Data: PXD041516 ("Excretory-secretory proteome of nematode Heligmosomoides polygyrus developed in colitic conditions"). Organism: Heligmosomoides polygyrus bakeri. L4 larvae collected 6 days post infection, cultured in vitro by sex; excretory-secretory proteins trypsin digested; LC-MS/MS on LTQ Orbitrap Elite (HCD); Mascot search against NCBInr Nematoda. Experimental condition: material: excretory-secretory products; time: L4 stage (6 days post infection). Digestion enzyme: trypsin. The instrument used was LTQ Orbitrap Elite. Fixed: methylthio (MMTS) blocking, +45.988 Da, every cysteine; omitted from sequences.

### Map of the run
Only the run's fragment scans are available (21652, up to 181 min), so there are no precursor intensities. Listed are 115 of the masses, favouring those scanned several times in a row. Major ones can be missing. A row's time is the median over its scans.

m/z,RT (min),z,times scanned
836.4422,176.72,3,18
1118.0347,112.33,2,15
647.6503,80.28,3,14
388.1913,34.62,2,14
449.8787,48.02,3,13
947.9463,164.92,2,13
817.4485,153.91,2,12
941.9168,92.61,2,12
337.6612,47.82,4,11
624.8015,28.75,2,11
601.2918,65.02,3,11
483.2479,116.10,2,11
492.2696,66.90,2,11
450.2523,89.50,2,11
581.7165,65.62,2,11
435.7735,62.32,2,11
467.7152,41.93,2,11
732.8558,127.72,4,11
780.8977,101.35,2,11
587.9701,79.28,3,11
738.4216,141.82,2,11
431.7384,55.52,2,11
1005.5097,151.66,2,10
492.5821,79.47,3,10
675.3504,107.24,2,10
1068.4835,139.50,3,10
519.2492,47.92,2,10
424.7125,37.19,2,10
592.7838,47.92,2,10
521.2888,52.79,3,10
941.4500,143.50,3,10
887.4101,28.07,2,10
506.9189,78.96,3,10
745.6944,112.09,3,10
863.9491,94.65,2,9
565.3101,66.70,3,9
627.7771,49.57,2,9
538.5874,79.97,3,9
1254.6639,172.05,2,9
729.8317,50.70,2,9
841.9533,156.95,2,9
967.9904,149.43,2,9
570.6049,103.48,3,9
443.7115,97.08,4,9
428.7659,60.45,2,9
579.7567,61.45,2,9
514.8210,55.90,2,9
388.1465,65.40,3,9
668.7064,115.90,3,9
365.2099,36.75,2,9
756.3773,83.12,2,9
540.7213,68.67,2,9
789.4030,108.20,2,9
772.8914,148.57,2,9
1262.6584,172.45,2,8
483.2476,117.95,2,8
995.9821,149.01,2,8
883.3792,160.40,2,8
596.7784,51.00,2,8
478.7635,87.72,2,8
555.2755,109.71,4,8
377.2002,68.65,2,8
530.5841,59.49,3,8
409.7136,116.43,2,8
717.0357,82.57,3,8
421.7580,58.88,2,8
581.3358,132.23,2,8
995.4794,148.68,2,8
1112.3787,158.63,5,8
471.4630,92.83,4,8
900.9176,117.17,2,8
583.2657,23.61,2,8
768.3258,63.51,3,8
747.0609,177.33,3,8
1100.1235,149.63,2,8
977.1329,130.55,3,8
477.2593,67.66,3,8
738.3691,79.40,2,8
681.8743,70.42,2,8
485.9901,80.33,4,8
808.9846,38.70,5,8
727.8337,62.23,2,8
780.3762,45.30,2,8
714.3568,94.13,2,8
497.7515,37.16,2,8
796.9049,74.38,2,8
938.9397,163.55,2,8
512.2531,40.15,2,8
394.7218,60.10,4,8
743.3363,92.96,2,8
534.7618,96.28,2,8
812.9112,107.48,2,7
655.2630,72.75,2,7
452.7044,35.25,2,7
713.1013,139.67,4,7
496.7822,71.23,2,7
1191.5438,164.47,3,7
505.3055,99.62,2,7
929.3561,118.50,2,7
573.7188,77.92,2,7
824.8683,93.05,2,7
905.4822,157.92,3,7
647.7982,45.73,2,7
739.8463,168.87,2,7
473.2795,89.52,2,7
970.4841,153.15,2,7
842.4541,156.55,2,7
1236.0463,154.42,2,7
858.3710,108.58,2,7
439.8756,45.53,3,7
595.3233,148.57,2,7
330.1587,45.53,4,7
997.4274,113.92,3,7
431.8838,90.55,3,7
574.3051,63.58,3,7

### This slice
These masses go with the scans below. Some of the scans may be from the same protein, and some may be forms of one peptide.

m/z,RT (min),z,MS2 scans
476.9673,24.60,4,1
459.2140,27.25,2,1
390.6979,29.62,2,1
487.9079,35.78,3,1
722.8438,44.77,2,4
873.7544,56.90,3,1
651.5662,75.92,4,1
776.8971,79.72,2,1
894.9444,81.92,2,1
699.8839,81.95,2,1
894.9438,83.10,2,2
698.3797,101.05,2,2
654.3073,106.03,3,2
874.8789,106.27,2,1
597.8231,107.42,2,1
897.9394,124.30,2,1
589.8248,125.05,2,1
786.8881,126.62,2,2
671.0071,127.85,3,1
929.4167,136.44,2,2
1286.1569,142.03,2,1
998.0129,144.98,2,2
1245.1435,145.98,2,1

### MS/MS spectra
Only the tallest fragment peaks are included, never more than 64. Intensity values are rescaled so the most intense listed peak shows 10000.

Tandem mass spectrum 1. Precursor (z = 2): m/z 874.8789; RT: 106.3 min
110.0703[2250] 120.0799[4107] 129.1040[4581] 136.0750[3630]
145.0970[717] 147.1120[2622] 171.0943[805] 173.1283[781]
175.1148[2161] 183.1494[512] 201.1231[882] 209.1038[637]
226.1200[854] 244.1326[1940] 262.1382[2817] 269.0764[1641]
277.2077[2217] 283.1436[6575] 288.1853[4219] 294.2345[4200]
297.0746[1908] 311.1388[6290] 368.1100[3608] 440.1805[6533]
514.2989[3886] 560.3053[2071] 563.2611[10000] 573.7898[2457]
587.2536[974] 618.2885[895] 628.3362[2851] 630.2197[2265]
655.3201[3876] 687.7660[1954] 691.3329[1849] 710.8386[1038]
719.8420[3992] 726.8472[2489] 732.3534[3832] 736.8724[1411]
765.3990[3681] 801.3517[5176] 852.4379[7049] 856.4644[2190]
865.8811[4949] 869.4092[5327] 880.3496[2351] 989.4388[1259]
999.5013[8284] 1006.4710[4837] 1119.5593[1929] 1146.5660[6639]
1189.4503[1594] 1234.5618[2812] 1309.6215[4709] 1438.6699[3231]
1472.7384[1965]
Matches:
1. FCAFDIHHGDGQLDK, probability 99%
Ions assigned: 110.0703: Imm-H | 120.0799: Imm-F | 129.1040: y1-H2O | 147.1120: y1 | 244.1326: y2-H2O | 262.1382: y2 | 269.0764: a2 | 297.0746: b2 | 368.1100: b3 | 560.3053: y5 | 687.7660: b12 2+ | 691.3329: y12 2+ | 726.8472: y13 2+ | 732.3534: y7 | 801.3517: y14 2+ | 865.8811: precursor-H2O 2+ | 869.4092: y8 | 880.3496: b7 | 989.4388: y9-NH3 | 1006.4710: y9 | 1119.5593: y10 | 1189.4503: b10 | 1234.5618: y11

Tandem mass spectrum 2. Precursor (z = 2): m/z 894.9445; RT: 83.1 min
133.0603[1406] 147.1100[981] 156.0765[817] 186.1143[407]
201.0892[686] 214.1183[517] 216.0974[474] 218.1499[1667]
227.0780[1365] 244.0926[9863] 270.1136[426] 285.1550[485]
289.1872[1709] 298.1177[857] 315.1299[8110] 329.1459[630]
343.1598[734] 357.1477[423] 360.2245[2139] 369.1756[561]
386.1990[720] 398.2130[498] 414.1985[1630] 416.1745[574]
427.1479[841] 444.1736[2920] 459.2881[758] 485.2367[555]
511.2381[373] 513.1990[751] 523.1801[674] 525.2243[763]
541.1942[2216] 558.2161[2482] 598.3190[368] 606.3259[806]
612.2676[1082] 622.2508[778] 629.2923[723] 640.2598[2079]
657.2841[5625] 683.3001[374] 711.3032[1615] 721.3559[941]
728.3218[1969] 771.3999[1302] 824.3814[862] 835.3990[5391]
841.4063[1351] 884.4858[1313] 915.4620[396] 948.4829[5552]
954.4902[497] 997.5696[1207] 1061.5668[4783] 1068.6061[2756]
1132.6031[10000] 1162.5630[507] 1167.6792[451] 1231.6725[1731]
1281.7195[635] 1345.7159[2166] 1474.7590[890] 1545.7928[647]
Matches:
1. DQAENVALINDM(ox)VAAAK, probability 99%
Ions assigned: 201.0892: int AE | 214.1183: int NV | 216.0974: a2 | 218.1499: y2 | 244.0926: b2 | 285.1550: int NVA | 289.1872: y3 | 315.1299: b3 | 329.1459: int QAE | 343.1598: int ENV | 360.2245: y4 | 414.1985: int AENV | 416.1745: a4 | 427.1479: b4-NH3 | 444.1736: b4 | 459.2881: y5 | 541.1942: b5-NH3 | 558.2161: b5 | 606.3259: y6 | 629.2923: a6 | 640.2598: b6-NH3 | 657.2841: b6 | 721.3559: y7 | 728.3218: b7 | 771.3999: y8-CH4SO | 824.3814: b8-NH3 | 835.3990: y8 | 841.4063: b8 | 884.4858: y9-CH4SO | 948.4829: y9 | 954.4902: b9 | 997.5696: y10-CH4SO | 1061.5668: y10 | 1068.6061: y11-CH4SO | 1132.6031: y11 | 1167.6792: y12-CH4SO | 1231.6725: y12 | 1281.7195: y13-CH4SO | 1345.7159: y13 | 1474.7590: y14 | 1545.7928: y15

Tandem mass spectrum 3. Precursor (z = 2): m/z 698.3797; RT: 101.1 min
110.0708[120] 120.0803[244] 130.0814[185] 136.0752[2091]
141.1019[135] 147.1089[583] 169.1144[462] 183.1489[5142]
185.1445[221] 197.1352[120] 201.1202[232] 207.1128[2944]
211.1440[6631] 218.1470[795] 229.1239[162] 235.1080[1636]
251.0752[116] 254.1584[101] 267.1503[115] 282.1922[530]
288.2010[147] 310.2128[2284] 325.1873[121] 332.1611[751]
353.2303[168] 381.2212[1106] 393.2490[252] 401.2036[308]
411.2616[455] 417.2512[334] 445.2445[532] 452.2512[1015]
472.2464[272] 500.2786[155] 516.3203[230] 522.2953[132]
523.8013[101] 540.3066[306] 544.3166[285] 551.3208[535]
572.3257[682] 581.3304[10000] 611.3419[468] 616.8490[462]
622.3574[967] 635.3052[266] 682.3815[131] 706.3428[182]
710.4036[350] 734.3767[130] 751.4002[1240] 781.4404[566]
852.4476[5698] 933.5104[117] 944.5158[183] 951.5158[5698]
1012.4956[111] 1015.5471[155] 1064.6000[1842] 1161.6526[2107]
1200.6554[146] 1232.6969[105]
Matches:
1. YAPLVTEAVAYAK, probability 99%
Ions assigned: 136.0752: Imm-Y | 183.1489: int PL-CO | 207.1128: a2 | 211.1440: int PL | 235.1080: b2 | 310.2128: int PLV | 332.1611: b3 | 401.2036: int VTEA | 411.2616: int PLVT | 417.2512: a4 | 445.2445: b4 | 452.2512: y4 | 516.3203: a5 | 523.8013: y10-H2O 2+ | 540.3066: int PLVTE | 544.3166: b5 | 551.3208: y5 | 572.3257: y11-H2O 2+ | 581.3304: y11 2+ | 611.3419: int PLVTEA | 616.8490: y12 2+ | 622.3574: y6 | 734.3767: y7-NH3 | 751.4002: y7 | 852.4476: y8 | 933.5104: y9-H2O | 944.5158: b9 | 951.5158: y9 | 1015.5471: b10 | 1064.6000: y10 | 1161.6526: y11 | 1232.6969: y12

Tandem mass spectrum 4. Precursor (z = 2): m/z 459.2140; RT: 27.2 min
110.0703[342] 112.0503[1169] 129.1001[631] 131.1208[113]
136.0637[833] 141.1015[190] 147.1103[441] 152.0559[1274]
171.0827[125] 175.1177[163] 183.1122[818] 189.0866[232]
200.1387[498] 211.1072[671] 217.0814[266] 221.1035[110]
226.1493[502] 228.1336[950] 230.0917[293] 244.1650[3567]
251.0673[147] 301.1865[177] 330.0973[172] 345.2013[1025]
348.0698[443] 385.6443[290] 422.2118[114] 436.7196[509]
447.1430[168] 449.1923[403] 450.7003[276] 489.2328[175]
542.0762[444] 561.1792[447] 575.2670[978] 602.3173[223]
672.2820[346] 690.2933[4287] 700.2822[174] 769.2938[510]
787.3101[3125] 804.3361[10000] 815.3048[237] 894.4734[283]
Matches:
1. INDDDTPK, probability 99%
Ions assigned: 147.1103: y1 | 189.0866: int DT-CO | 200.1387: a2 | 211.1072: b2-NH3 | 217.0814: int DT | 228.1336: b2 | 244.1650: y2 | 450.7003: precursor-NH3 2+ | 575.2670: y5 | 672.2820: y6-H2O | 690.2933: y6 | 787.3101: y7-NH3 | 804.3361: y7

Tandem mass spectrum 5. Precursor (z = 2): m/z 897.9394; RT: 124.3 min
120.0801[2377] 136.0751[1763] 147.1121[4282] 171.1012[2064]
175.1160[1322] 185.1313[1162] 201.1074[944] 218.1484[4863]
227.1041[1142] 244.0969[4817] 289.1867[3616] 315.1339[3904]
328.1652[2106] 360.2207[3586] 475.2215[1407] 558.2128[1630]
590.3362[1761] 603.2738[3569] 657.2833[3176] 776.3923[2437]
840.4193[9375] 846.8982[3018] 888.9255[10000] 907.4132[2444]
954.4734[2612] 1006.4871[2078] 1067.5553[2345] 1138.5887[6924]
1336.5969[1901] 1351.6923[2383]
Compared with scan 2, this peptide measures about 5.99 Da heavier. The peaks in common include that scan's b2, b3, b5, b6, b9, y2, y3 and y4. Shifted by that mass: that scan's y10 to 1067.5553, y11 to 1138.5887, y13 to 1351.6923.
Matches:
1. DQAENVALINDMVAAAK plus a sodium ion in place of a proton (+21.982 Da), site not determined, probability 90%
Ions assigned: 147.1121: y1 | 218.1484: y2 | 244.0969: b2 | 289.1867: y3 | 315.1339: b3 | 360.2207: y4 | 558.2128: b5 | 590.3362: y6 | 657.2833: b6 | 776.3923: y15 2+ | 840.4193: y16 2+ | 888.9255: precursor-H2O 2+ | 954.4734: b9 | 1067.5553: y10 | 1138.5887: y11 | 1336.5969: b12 | 1351.6923: y13

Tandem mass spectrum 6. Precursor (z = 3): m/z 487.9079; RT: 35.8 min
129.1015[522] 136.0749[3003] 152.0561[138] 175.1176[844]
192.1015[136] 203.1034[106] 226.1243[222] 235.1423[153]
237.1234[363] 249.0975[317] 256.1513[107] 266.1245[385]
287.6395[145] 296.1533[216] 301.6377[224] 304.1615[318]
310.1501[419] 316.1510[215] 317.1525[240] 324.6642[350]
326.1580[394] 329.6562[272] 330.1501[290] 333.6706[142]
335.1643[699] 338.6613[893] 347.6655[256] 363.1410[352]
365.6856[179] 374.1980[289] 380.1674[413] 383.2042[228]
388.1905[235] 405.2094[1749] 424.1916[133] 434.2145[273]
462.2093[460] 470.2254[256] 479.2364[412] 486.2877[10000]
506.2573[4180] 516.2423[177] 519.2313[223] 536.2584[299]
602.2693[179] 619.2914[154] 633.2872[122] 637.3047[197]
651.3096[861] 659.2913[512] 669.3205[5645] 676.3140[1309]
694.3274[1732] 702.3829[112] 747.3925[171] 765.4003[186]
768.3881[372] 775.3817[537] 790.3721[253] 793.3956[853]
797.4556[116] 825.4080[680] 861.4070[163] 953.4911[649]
Matches:
1. QHNVGTGVYTTER, probability 99%
Ions assigned: 136.0749: Imm-Y | 175.1176: y1 | 203.1034: int TT | 249.0975: b2-NH3 | 266.1245: b2 | 304.1615: y2 | 310.1501: b6-H2O 2+ | 326.1580: y5-H2O 2+ | 335.1643: y5 2+ | 338.6613: b7-H2O 2+ | 347.6655: b7 2+ | 363.1410: b3-NH3 | 380.1674: b3 | 405.2094: y3 | 462.2093: b4-NH3 | 479.2364: b4 | 506.2573: y4 | 519.2313: b5-NH3 | 536.2584: b5 | 619.2914: b6-H2O | 637.3047: b6 | 651.3096: y5-H2O | 669.3205: y5 | 676.3140: b7-H2O | 694.3274: b7 | 765.4003: a8 | 768.3881: y6 | 775.3817: b8-H2O | 793.3956: b8 | 825.4080: y7

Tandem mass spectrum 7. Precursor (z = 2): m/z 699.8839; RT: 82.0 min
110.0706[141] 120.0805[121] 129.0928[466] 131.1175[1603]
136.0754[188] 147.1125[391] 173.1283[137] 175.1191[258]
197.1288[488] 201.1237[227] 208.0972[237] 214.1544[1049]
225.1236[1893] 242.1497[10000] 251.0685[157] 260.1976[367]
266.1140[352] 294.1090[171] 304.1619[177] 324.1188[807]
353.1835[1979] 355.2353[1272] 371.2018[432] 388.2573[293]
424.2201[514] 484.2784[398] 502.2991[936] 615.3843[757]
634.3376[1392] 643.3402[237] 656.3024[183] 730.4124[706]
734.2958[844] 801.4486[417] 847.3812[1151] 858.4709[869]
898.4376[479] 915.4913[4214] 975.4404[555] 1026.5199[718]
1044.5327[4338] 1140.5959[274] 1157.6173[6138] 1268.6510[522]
Matches:
1. IQIEGGADINQLK, probability 99%
Ions assigned: 147.1125: y1 | 214.1544: a2 | 225.1236: b2-NH3 | 242.1497: b2 | 260.1976: y2 | 355.2353: b3 | 388.2573: y3 | 484.2784: b4 | 502.2991: y4 | 615.3843: y5 | 634.3376: y12-H2O 2+ | 643.3402: y12 2+ | 730.4124: y6 | 801.4486: y7 | 858.4709: y8 | 915.4913: y9 | 1026.5199: y10-H2O | 1044.5327: y10 | 1140.5959: y11-NH3 | 1157.6173: y11 | 1268.6510: y12-NH3

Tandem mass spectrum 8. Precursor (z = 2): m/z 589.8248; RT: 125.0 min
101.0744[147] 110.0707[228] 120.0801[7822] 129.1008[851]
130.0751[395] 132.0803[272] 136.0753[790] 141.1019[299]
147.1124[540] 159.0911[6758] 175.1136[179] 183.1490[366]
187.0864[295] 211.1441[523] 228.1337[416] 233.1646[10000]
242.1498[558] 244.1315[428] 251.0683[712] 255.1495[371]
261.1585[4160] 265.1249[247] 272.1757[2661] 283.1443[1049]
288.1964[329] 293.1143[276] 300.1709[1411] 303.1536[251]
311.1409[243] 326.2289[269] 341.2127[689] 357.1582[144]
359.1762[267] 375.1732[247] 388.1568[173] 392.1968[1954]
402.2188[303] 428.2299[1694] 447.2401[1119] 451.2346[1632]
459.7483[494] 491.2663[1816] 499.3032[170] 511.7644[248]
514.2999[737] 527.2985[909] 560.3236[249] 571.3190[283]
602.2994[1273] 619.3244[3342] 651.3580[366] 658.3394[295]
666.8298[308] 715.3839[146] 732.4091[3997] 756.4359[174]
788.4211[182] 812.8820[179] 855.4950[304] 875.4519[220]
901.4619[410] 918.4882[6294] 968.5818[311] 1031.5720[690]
Matches:
1. FLWIQVMNK, probability 99%
Ions assigned: 120.0801: Imm-F | 129.1008: y1-H2O | 147.1124: y1 | 159.0911: Imm-W | 228.1337: int QV | 233.1646: a2 | 242.1498: int IQ | 244.1315: y2-NH3 | 261.1585: b2 | 272.1757: int LW-CO | 300.1709: int LW | 359.1762: int QVM | 375.1732: y3-NH3 | 392.1968: y3 | 428.2299: int WIQ | 447.2401: b3 | 451.2346: y7-NH3 2+ | 459.7483: y7 2+ | 491.2663: y4 | 527.2985: int WIQV | 560.3236: b4 | 602.2994: y5-NH3 | 619.3244: y5 | 715.3839: y6-NH3 | 732.4091: y6 | 901.4619: b7-NH3 | 918.4882: b7 | 1031.5720: y8

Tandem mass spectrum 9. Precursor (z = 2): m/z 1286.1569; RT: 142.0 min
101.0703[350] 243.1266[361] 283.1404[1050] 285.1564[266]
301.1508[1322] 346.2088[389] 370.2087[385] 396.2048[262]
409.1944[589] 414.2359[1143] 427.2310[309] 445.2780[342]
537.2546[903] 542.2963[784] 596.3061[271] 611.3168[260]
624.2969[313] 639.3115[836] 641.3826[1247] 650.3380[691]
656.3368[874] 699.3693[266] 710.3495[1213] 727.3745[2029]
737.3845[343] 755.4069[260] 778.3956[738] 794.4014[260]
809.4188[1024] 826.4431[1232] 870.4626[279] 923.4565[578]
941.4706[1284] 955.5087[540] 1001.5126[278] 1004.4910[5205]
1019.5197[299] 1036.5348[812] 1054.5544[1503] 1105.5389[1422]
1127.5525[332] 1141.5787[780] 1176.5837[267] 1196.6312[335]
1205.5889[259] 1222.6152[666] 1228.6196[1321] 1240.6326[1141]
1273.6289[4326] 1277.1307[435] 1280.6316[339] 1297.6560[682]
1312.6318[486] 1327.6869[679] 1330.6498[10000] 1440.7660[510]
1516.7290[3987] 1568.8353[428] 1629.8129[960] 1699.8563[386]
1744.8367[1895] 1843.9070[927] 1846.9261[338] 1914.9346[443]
Matches:
1. ATQLQNAVDLWGPATPEQLQCLK selected as M+1, probability 90%
Ions assigned: 101.0703: Imm-Q | 283.1404: b3-H2O | 285.1564: int NAV | 301.1508: b3 | 370.2087: int QLQ | 409.1944: y3 | 414.2359: b4 | 427.2310: int LQNA | 537.2546: y4 | 542.2963: b5 | 596.3061: int PEQLQ | 624.2969: int PATPEQ | 639.3115: b6-NH3 | 650.3380: y5 | 656.3368: b6 | 710.3495: b7-NH3 | 727.3745: b7 | 778.3956: y6 | 809.4188: b8-NH3 | 826.4431: b8 | 923.4565: b9-H2O | 941.4706: b9 | 1004.4910: y8 | 1036.5348: b10-H2O | 1054.5544: b10 | 1105.5389: y9 | 1176.5837: y10 | 1222.6152: b11-H2O | 1240.6326: b11 | 1273.6289: y11 | 1277.1307: precursor-NH3 2+ | 1280.6316: b12-NH3 | 1297.6560: b12 | 1312.6318: y12-H2O | 1330.6498: y12 | 1516.7290: y13 | 1629.8129: y14 | 1744.8367: y15 | 1843.9070: y16 | 1914.9346: y17

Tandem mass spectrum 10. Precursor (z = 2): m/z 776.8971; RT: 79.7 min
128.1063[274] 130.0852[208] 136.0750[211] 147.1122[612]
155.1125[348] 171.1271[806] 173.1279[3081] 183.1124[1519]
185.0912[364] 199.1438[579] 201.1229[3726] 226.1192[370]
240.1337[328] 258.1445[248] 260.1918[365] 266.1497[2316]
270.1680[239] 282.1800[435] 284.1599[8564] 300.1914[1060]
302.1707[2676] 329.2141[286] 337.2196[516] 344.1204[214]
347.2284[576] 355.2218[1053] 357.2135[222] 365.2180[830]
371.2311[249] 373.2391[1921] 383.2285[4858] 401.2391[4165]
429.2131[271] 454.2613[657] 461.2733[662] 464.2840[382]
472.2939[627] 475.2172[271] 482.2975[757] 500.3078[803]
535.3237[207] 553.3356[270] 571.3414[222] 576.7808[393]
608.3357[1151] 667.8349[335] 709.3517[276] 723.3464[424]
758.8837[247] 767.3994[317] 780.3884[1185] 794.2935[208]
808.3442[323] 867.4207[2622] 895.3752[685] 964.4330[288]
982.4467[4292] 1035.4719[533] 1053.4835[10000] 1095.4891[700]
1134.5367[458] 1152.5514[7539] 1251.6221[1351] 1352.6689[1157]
Matches:
1. VTTVVADSGDFNSIK, probability 99%
Ions assigned: 130.0852: y1-NH3 | 147.1122: y1 | 173.1279: a2 | 183.1124: b2-H2O | 199.1438: int VV | 201.1229: b2 | 282.1800: int TVV-H2O | 284.1599: b3-H2O | 300.1914: int TVV | 302.1707: b3 | 329.2141: y3-H2O | 347.2284: y3 | 371.2311: int TVVA | 383.2285: b4-H2O | 401.2391: b4 | 461.2733: y4 | 482.2975: b5-H2O | 500.3078: b5 | 553.3356: b6-H2O | 571.3414: b6 | 576.7808: y11 2+ | 608.3357: y5 | 667.8349: y13-H2O 2+ | 780.3884: y7 | 867.4207: y8 | 964.4330: y9-H2O | 982.4467: y9 | 1035.4719: y10-H2O | 1053.4835: y10 | 1134.5367: y11-H2O | 1152.5514: y11 | 1251.6221: y12 | 1352.6689: y13

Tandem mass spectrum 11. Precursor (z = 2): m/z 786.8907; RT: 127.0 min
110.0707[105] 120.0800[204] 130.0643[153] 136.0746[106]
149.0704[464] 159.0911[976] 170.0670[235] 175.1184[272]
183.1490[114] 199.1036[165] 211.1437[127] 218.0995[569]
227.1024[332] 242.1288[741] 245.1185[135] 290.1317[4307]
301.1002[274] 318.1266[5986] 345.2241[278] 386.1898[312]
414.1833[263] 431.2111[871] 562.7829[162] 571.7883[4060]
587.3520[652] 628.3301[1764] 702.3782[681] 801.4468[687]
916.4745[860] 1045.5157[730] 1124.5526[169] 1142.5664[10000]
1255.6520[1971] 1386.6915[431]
Matches:
1. WMLPEDVDLEAVR, probability 99%
Ions assigned: 159.0911: Imm-W | 175.1184: y1 | 183.1490: int LP-CO | 211.1437: int LP | 227.1024: int PE | 290.1317: a2 | 318.1266: b2 | 345.2241: y3 | 431.2111: b3 | 562.7829: y10-H2O 2+ | 571.7883: y10 2+ | 587.3520: y5 | 628.3301: y11 2+ | 702.3782: y6 | 801.4468: y7 | 916.4745: y8 | 1045.5157: y9 | 1124.5526: y10-H2O | 1142.5664: y10 | 1255.6520: y11 | 1386.6915: y12

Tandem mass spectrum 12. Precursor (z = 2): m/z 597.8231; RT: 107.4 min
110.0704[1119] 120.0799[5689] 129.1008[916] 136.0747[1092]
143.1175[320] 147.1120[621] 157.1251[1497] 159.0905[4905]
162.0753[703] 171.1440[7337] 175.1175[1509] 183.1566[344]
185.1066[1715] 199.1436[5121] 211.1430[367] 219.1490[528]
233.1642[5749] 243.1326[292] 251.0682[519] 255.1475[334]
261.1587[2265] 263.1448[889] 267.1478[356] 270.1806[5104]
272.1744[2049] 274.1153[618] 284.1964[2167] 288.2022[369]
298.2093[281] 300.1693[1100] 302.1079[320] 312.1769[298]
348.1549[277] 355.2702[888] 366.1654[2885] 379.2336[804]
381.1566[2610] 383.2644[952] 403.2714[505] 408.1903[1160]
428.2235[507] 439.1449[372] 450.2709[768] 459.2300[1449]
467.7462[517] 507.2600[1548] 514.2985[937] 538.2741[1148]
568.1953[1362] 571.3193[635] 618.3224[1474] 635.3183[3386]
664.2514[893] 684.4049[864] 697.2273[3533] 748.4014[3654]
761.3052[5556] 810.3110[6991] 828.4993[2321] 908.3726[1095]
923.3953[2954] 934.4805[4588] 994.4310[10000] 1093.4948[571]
Compared with scan 8, this peptide measures about 16.00 Da heavier. Shared peaks include that scan's b2 and y1. Shifted by that mass: scan 8's b7 to 934.4805, y3 to 408.1903, y4 to 507.2600, y5 to 635.3183, y6 to 748.4014.
Matches:
1. FLWIQVM(ox)NK, probability 99%
Ions assigned: 120.0799: Imm-F | 129.1008: y1-H2O | 147.1120: y1 | 159.0905: Imm-W | 233.1642: a2 | 261.1587: b2 | 408.1903: y3 | 459.2300: y7-NH3 2+ | 467.7462: y7 2+ | 507.2600: y4 | 571.3193: y5-CH4SO | 635.3183: y5 | 684.4049: y6-CH4SO | 748.4014: y6 | 934.4805: b7

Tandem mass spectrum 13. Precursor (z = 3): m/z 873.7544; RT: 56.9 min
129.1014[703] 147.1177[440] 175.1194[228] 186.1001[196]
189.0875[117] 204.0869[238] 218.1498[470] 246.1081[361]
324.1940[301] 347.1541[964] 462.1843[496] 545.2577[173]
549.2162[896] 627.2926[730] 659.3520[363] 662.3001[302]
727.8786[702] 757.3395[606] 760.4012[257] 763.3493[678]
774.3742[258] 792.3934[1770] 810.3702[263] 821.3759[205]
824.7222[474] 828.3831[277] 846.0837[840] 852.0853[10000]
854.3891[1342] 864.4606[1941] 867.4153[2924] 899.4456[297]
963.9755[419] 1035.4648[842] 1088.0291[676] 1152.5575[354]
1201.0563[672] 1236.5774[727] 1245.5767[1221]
Matches:
1. KGEETFEVDEHPRPATTM(ox)ESLAK selected as M+1, probability 60%
2. KGEETFEVDEHPRP(ox)ATTMESLAK selected as M+1, probability 20%
3. KGEETFEVDEHP(ox)RPATTMESLAK selected as M+1, probability 15%
Positional isomers that this scan does not fully resolve.
Ions assigned, taking the likeliest candidate: 129.1014: y1-H2O | 218.1498: y2 | 545.2577: b5 | 659.3520: y12 2+ | 727.8786: y13 2+ | 760.4012: y14-CH4SO 2+ | 792.3934: y14 2+ | 821.3759: b7 | 852.0853: precursor-CH4SO 3+ | 867.4153: precursor-H2O 3+ | 899.4456: y16 2+ | 963.9755: y17 2+ | 1035.4648: b9 | 1088.0291: y19 2+ | 1152.5575: y20 2+ | 1201.0563: b21 2+ | 1236.5774: b22 2+ | 1245.5767: y22 2+

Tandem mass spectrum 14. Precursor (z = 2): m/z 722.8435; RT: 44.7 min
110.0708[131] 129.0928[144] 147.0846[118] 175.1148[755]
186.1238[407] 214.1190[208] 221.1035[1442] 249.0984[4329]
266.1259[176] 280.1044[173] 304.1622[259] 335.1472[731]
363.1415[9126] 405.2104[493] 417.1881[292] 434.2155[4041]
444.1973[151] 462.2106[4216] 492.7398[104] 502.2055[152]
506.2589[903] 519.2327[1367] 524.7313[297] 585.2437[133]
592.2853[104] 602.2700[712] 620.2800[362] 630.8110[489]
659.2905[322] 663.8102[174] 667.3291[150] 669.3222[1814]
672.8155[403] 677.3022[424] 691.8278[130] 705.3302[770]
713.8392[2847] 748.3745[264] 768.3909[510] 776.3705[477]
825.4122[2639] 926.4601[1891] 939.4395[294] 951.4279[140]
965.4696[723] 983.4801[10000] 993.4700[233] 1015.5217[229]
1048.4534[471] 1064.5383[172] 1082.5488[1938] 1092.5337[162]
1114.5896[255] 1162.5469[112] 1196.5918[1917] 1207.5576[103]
Compared with scan 6, this peptide measures about 17.03 Da lighter. The peaks in common include scan 6's y2, y3, y4, y5, y6 and y7. Shifted by that mass: scan 6's b2 to 249.0984, b3 to 363.1415, b4 to 462.2106, b5 to 519.2327, b6 to 620.2800.
Matches:
1. (pyro)-QHNVGTGVYTTER, probability 99%
Ions assigned: 110.0708: Imm-H | 186.1238: int NV-CO | 214.1190: int NV | 221.1035: a2 | 249.0984: b2 | 304.1622: y2 | 335.1472: a3 | 363.1415: b3 | 405.2104: y3 | 434.2155: a4 | 444.1973: b4-H2O | 462.2106: b4 | 502.2055: b5-NH3 | 506.2589: y4 | 519.2327: b5 | 592.2853: a6 | 602.2700: b6-H2O | 620.2800: b6 | 659.2905: b7-H2O | 667.3291: y12 2+ | 669.3222: y5 | 677.3022: b7 | 713.8392: precursor-H2O 2+ | 748.3745: a8 | 768.3909: y6 | 776.3705: b8 | 825.4122: y7 | 926.4601: y8 | 939.4395: b9 | 965.4696: y9-H2O | 983.4801: y9 | 1064.5383: y10-H2O | 1082.5488: y10 | 1196.5918: y11

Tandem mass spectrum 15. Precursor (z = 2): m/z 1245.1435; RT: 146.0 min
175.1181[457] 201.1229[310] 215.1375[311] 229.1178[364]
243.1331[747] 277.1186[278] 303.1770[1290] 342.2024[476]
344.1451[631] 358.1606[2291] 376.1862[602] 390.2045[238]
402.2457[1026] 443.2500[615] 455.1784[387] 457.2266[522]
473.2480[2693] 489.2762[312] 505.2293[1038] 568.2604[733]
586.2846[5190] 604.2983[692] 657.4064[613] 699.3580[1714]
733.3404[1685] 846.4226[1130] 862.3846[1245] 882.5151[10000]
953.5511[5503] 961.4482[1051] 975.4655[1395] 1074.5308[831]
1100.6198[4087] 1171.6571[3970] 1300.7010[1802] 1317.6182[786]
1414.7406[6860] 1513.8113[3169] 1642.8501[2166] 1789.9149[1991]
Matches:
1. IEDIDIFEVNEAFAPQALAVQR selected as M+1, probability 99%
Ions assigned: 175.1181: y1 | 201.1229: int DI-CO | 215.1375: a2 | 229.1178: int DI | 243.1331: b2 | 277.1186: int FE | 303.1770: y2 | 342.2024: int IDI | 344.1451: int DID | 358.1606: b3 | 376.1862: int DIF | 390.2045: int IFE | 402.2457: y3 | 457.2266: int DIDI | 505.2293: int DIFE | 568.2604: b5-H2O | 657.4064: y6 | 699.3580: b6 | 846.4226: b7 | 882.5151: y8 | 953.5511: y9 | 975.4655: b8 | 1074.5308: b9 | 1100.6198: y10 | 1171.6571: y11 | 1300.7010: y12 | 1317.6182: b11 | 1414.7406: y13 | 1513.8113: y14 | 1642.8501: y15 | 1789.9149: y16

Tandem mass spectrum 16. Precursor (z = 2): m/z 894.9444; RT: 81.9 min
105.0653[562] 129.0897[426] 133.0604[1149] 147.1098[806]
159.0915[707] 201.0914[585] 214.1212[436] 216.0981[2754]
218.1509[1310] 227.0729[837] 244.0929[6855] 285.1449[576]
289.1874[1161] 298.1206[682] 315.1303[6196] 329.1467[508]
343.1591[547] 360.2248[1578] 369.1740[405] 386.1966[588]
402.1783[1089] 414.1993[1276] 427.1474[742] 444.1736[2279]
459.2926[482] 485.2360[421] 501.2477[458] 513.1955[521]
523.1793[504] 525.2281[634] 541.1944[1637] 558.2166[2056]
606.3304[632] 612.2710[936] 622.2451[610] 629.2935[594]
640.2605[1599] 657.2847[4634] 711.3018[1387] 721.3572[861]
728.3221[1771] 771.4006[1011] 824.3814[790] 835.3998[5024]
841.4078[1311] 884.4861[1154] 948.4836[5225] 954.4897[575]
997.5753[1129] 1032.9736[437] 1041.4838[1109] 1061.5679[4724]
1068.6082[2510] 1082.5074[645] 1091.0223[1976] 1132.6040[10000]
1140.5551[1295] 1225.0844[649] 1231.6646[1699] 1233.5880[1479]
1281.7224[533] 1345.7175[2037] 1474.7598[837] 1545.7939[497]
The same precursor as scan 2. Shared peaks include that scan's y8, y9, y10, y11, y12, y13, y14 and y15.
Matches:
1. DQAENVALINDM(ox)VAAAK, probability 99%
Ions assigned: 214.1212: int NV | 216.0981: a2 | 218.1509: y2 | 244.0929: b2 | 289.1874: y3 | 315.1303: b3 | 329.1467: int QAE | 343.1591: int ENV | 360.2248: y4 | 414.1993: int AENV | 427.1474: b4-NH3 | 444.1736: b4 | 459.2926: y5 | 541.1944: b5-NH3 | 558.2166: b5 | 606.3304: y6 | 629.2935: a6 | 640.2605: b6-NH3 | 657.2847: b6 | 711.3018: b7-NH3 | 721.3572: y7 | 728.3221: b7 | 771.4006: y8-CH4SO | 824.3814: b8-NH3 | 835.3998: y8 | 841.4078: b8 | 884.4861: y9-CH4SO | 948.4836: y9 | 954.4897: b9 | 997.5753: y10-CH4SO | 1061.5679: y10 | 1068.6082: y11-CH4SO | 1132.6040: y11 | 1231.6646: y12 | 1281.7224: y13-CH4SO | 1345.7175: y13 | 1474.7598: y14 | 1545.7939: y15

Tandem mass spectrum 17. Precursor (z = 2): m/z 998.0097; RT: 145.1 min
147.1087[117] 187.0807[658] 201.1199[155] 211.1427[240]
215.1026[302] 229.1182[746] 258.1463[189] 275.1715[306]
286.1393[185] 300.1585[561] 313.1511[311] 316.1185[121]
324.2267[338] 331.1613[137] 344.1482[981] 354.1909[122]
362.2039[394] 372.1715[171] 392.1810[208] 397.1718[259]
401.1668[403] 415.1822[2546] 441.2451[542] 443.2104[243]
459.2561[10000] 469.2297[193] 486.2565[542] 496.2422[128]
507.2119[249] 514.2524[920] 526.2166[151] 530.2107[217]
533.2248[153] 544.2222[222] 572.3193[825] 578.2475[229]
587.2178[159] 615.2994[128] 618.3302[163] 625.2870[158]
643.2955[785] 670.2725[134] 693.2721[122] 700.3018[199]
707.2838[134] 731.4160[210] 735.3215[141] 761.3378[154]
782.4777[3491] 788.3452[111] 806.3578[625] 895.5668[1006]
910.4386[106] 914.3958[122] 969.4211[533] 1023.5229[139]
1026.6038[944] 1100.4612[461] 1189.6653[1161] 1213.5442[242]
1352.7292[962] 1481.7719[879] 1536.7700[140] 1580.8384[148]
Matches:
1. ADLDVEYYMLPLIPSQK, probability 99%
Ions assigned: 211.1427: int LP | 215.1026: int DV | 229.1182: int DL | 258.1463: y2-NH3 | 275.1715: y2 | 300.1585: b3 | 313.1511: int PSQ | 324.2267: int LPL | 344.1482: int DLD | 362.2039: y3 | 392.1810: int VEY | 397.1718: b4-H2O | 415.1822: b4 | 441.2451: y4-H2O | 443.2104: int DLDV | 459.2561: y4 | 486.2565: a5 | 496.2422: b5-H2O | 507.2119: int DVEY | 514.2524: b5 | 587.2178: int EYYM | 615.2994: a6 | 625.2870: b6-H2O | 643.2955: b6 | 782.4777: y7 | 788.3452: b7-H2O | 806.3578: b7 | 895.5668: y8 | 969.4211: b8 | 1026.6038: y9 | 1100.4612: b9 | 1189.6653: y10 | 1213.5442: b10 | 1352.7292: y11 | 1481.7719: y12 | 1536.7700: b13 | 1580.8384: y13

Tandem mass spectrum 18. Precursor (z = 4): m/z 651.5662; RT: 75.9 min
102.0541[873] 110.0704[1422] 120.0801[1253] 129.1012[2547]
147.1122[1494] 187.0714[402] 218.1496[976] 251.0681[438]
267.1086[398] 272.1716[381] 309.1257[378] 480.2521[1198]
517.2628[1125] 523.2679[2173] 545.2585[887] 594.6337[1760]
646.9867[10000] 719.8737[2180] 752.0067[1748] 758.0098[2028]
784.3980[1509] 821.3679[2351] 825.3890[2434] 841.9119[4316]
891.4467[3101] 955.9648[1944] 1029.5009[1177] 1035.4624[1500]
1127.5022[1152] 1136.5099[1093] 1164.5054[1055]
Matches:
1. KGEETFEVDEHPRPATTMESLAK selected as M+1, probability 90%
Ions assigned: 102.0541: Imm-E | 110.0704: Imm-H | 120.0801: Imm-F | 129.1012: y1-H2O | 147.1122: y1 | 187.0714: int GE | 218.1496: y2 | 267.1086: int EH | 480.2521: y13 3+ | 517.2628: a5 | 523.2679: y14 3+ | 545.2585: b5 | 594.6337: y16 3+ | 719.8737: y13 2+ | 758.0098: b20 3+ | 784.3980: y14 2+ | 821.3679: b7 | 825.3890: y22 3+ | 841.9119: y15 2+ | 891.4467: y16 2+ | 955.9648: y17 2+ | 1029.5009: y18 2+ | 1035.4624: b9 | 1127.5022: b20-H2O 2+ | 1136.5099: b20 2+ | 1164.5054: b10

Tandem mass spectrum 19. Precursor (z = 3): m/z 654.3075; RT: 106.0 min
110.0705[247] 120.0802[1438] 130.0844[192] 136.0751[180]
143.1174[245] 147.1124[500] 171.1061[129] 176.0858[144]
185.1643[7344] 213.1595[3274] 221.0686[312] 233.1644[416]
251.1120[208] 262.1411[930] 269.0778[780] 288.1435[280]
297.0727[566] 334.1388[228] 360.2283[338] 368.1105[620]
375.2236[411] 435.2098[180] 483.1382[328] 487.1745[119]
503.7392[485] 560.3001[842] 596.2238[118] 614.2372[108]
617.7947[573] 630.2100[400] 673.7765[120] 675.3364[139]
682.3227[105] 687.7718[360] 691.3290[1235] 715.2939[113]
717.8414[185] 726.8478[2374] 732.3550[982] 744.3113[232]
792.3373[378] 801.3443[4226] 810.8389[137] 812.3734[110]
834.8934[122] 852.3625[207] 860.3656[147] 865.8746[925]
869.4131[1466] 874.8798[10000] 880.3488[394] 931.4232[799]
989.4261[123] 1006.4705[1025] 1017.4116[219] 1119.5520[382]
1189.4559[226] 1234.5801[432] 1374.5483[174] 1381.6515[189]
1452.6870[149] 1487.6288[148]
Compared with scan 1, the neutral mass is about 212.16 Da heavier. Shared peaks include scan 1's y7, y8, y9, y10, y11, y12 2+, y13 2+ and y14 2+.
Matches:
1. VIFCAFDIHHGDGQLDK, probability 99%
Ions assigned: 110.0705: Imm-H | 120.0802: Imm-F | 130.0844: y1-NH3 | 147.1124: y1 | 185.1643: a2 | 213.1595: b2 | 262.1411: y2 | 269.0778: int FC-CO | 297.0727: int FC | 334.1388: int AFD | 360.2283: b3 | 368.1105: int FCA | 375.2236: y3 | 435.2098: y8 2+ | 483.1382: int CAFD | 503.7392: y9 2+ | 560.3001: y5 | 617.7947: y11 2+ | 675.3364: y6 | 682.3227: y12-H2O 2+ | 691.3290: y12 2+ | 717.8414: y13-H2O 2+ | 726.8478: y13 2+ | 732.3550: y7 | 792.3373: y14-H2O 2+ | 801.3443: y14 2+ | 865.8746: y15-H2O 2+ | 869.4131: y8 | 874.8798: y15 2+ | 931.4232: y16 2+ | 1006.4705: y9 | 1119.5520: y10 | 1234.5801: y11 | 1381.6515: y12 | 1452.6870: y13

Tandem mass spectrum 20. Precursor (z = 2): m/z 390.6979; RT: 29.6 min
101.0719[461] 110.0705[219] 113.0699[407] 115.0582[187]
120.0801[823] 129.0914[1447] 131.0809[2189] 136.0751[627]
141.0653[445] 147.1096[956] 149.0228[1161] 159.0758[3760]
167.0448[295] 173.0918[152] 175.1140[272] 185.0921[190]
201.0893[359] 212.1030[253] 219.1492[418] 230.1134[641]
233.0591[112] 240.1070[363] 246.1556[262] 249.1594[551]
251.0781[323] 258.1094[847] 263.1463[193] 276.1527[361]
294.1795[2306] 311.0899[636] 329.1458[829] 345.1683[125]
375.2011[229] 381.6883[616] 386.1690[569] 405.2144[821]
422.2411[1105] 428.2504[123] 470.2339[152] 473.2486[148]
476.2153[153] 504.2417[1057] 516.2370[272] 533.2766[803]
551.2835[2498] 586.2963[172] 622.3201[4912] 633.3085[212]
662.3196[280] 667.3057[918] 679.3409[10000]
Matches:
1. TGAEQFK, probability 99%
Ions assigned: 101.0719: Imm-Q | 120.0801: Imm-F | 131.0809: a2 | 141.0653: b2-H2O | 159.0758: b2 | 212.1030: b3-H2O | 230.1134: b3 | 258.1094: int EQ | 294.1795: y2 | 329.1458: int AEQ | 381.6883: precursor-H2O 2+ | 386.1690: int GAEQ | 405.2144: y3-NH3 | 422.2411: y3 | 476.2153: int AEQF | 533.2766: y4-H2O | 551.2835: y4 | 622.3201: y5 | 662.3196: y6-NH3 | 679.3409: y6

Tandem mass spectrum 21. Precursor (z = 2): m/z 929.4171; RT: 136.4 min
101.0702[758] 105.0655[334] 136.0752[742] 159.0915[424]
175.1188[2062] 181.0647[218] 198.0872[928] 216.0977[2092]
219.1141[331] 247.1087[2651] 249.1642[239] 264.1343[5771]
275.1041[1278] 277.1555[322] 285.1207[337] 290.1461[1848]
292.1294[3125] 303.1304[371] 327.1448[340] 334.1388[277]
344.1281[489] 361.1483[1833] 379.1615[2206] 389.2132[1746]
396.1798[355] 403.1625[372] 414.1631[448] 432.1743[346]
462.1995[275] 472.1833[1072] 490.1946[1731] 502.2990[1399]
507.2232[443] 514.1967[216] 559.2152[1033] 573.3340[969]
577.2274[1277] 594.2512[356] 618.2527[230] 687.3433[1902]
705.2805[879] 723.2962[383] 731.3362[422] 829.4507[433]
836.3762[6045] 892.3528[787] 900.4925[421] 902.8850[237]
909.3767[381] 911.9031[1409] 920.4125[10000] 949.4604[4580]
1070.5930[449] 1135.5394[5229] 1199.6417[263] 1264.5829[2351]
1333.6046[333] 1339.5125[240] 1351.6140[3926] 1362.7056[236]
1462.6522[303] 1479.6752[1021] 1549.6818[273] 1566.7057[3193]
Matches:
1. QYSQSEWICNALVDR, probability 99%
Ions assigned: 101.0702: a1 | 136.0752: Imm-Y | 159.0915: Imm-W | 175.1188: y1 | 198.0872: int SQ-H2O | 216.0977: int SQ | 264.1343: a2 | 275.1041: b2-NH3 | 285.1207: int SQS-H2O | 290.1461: y2 | 292.1294: b2 | 303.1304: int SQS | 361.1483: b3-H2O | 379.1615: b3 | 389.2132: y3 | 403.1625: int SEW | 432.1743: int SQSE | 490.1946: b4-NH3 | 502.2990: y4 | 507.2232: b4 | 573.3340: y5 | 577.2274: b5-NH3 | 594.2512: b5 | 705.2805: b6-H2O | 723.2962: b6 | 731.3362: y12-H2O 2+ | 836.3762: y7 | 892.3528: b7-NH3 | 909.3767: b7 | 920.4125: precursor-H2O 2+ | 949.4604: y8 | 1135.5394: y9 | 1264.5829: y10 | 1333.6046: y11-H2O | 1339.5125: b11-NH3 | 1351.6140: y11 | 1462.6522: y12-NH3 | 1479.6752: y12 | 1549.6818: y13-NH3 | 1566.7057: y13

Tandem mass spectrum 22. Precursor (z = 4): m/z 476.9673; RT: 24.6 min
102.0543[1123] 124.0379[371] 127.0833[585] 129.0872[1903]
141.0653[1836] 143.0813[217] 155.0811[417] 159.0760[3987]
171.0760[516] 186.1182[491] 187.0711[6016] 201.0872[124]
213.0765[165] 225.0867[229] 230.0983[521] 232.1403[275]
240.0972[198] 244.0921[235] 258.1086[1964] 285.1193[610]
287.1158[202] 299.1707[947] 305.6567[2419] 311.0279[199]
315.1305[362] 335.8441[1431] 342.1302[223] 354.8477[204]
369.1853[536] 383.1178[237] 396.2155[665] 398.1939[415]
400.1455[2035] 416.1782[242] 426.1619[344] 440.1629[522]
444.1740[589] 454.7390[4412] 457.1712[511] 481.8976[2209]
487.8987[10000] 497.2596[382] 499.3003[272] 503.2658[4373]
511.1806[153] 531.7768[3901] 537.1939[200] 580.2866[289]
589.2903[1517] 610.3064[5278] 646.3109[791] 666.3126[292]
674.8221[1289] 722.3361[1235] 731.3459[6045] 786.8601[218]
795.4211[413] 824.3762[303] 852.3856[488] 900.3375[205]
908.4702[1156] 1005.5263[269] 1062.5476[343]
Matches:
1. GEAGEP(ox)GNDGPP(ox)GKP(ox)GAHGR, probability 90%
Ions assigned: 102.0543: Imm-E | 143.0813: int P(ox)G-CO | 155.0811: int GP | 159.0760: a2 | 171.0760: int P(ox)G | 187.0711: b2 | 201.0872: int EA | 232.1403: y2 | 240.0972: b3-H2O | 258.1086: b3 | 285.1193: int P(ox)GN | 299.1707: int P(ox)GK | 305.6567: y6 2+ | 315.1305: b4 | 335.8441: y10 3+ | 400.1455: int P(ox)GND | 416.1782: a5 | 426.1619: b5-H2O | 444.1740: b5 | 454.7390: y9 2+ | 457.1712: int P(ox)GNDG | 487.8987: y15 3+ | 497.2596: y5 | 503.2658: y10 2+ | 531.7768: y11 2+ | 580.2866: y12-H2O 2+ | 589.2903: y12 2+ | 610.3064: y6 | 646.3109: y13 2+ | 666.3126: y14-NH3 2+ | 674.8221: y14 2+ | 722.3361: y15-H2O 2+ | 731.3459: y15 2+ | 786.8601: y16-H2O 2+ | 795.4211: y8 | 824.3762: y17 2+ | 900.3375: b10 | 908.4702: y9 | 1005.5263: y10 | 1062.5476: y11

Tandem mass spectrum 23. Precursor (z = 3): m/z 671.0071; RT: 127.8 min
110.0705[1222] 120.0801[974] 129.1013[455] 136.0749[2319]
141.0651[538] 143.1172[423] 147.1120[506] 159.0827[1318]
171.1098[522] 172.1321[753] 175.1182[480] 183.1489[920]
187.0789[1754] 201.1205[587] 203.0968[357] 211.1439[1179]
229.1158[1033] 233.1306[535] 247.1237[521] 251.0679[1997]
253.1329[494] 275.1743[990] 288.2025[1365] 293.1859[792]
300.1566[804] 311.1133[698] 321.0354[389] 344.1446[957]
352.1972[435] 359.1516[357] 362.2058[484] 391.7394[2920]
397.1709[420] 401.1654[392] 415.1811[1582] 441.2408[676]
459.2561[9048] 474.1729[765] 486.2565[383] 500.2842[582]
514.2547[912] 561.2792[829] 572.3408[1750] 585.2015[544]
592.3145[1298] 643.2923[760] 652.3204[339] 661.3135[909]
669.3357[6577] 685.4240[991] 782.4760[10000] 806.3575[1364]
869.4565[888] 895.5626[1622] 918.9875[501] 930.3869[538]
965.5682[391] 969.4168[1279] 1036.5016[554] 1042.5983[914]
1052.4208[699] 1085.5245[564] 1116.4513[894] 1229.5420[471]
Relative to scan 17, this peptide measures about 15.99 Da heavier. Recurring here: scan 17's b6, b7, b8, y2, y3, y4, y7 and y8. Moved by the same mass: scan 17's b9 to 1116.4513, b10 to 1229.5420, y9 to 1042.5983.
Matches:
1. ADLDVEYYM(ox)LPLIPSQK, probability 99%
Ions assigned: 129.1013: y1-H2O | 136.0749: Imm-Y | 147.1120: y1 | 183.1489: int LP-CO | 211.1439: int LP | 275.1743: y2 | 300.1566: b3 | 344.1446: int DLD | 362.2058: y3 | 391.7394: y7 2+ | 397.1709: b4-H2O | 415.1811: b4 | 441.2408: y4-H2O | 459.2561: y4 | 474.1729: int YYM(ox) | 486.2565: a5 | 514.2547: b5 | 572.3408: y5 | 643.2923: b6 | 685.4240: y6 | 782.4760: y7 | 806.3575: b7 | 895.5626: y8 | 969.4168: b8 | 1042.5983: y9 | 1116.4513: b9 | 1229.5420: b10

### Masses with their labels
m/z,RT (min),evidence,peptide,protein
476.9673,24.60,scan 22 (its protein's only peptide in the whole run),GEAGEP(ox)GNDGPP(ox)GKP(ox)GAHGR,Col_cuticle_N domain-containing protein (A0A183FQU8) (rests on one peptide)
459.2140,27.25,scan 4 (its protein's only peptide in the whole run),INDDDTPK,Ubiquitin-like domain-containing protein (A0A183F7B5) (rests on one peptide)
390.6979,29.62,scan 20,TGAEQFK,lys-1
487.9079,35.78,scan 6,QHNVGTGVYTTER,lys-1
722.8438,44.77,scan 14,(pyro)-QHNVGTGVYTTER,lys-1
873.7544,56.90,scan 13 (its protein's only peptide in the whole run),KGEETFEVDEHPRPATTM(ox)ESLAK selected as M+1 (site uncertain),"3-ketoacyl-CoA thiolase, mitochondrial (A0A183G223) (rests on one peptide)"
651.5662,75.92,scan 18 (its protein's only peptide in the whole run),KGEETFEVDEHPRPATTMESLAK selected as M+1,"3-ketoacyl-CoA thiolase, mitochondrial (A0A183G223) (rests on one peptide)"
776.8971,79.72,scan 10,VTTVVADSGDFNSIK,Transaldolase (A0A183FQ32)
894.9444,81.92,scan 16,DQAENVALINDM(ox)VAAAK,lys-1
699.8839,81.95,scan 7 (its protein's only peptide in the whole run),IQIEGGADINQLK,LIM zinc-binding domain-containing protein (A0A3P8C6V2) (rests on one peptide)
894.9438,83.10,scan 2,DQAENVALINDM(ox)VAAAK,lys-1
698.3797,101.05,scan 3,YAPLVTEAVAYAK,Transaldolase (A0A183FQ32)
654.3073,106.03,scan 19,VIFCAFDIHHGDGQLDK,lys-1
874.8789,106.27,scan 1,FCAFDIHHGDGQLDK,lys-1
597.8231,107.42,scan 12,FLWIQVM(ox)NK,lys-1
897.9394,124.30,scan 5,DQAENVALINDMVAAAK with a sodium ion in place of a proton (+21.982 Da) (unlocalised),lys-1
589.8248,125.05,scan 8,FLWIQVMNK,lys-1
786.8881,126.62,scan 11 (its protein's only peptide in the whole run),WMLPEDVDLEAVR,SHSP domain-containing protein (A0A183GAY1) (rests on one peptide)
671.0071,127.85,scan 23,ADLDVEYYM(ox)LPLIPSQK,lys-1
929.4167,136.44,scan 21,QYSQSEWICNALVDR,lys-1
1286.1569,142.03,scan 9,ATQLQNAVDLWGPATPEQLQCLK selected as M+1,lys-1
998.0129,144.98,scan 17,ADLDVEYYMLPLIPSQK,lys-1
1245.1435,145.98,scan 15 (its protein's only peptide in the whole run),IEDIDIFEVNEAFAPQALAVQR selected as M+1,"3-ketoacyl-CoA thiolase, mitochondrial (A0A183G223) (rests on one peptide)"

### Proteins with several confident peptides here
- Scans 1, 2, 5, 6, 8, 9, 12, 14, 16, 17, 19, 20, 21 and 23: 9 peptides of Lysozyme-1 (lys-1, G3C8W1). These scans cover residues 23-45, 52-68, 80-103, 118-126, 132-161 and 209-223 of its 233 residues.
- Scans 3 and 10: 2 peptides of Transaldolase (HPBE_LOCUS9806, A0A183FQ32). These scans cover residues 10-24 and 47-59 of its 319 residues.
- Scans 13, 15 and 18: 2 peptides of 3-ketoacyl-CoA thiolase, mitochondrial (HPBE_LOCUS15305, A0A183G223). These scans cover residues 195-217 and 294-315 of its 380 residues.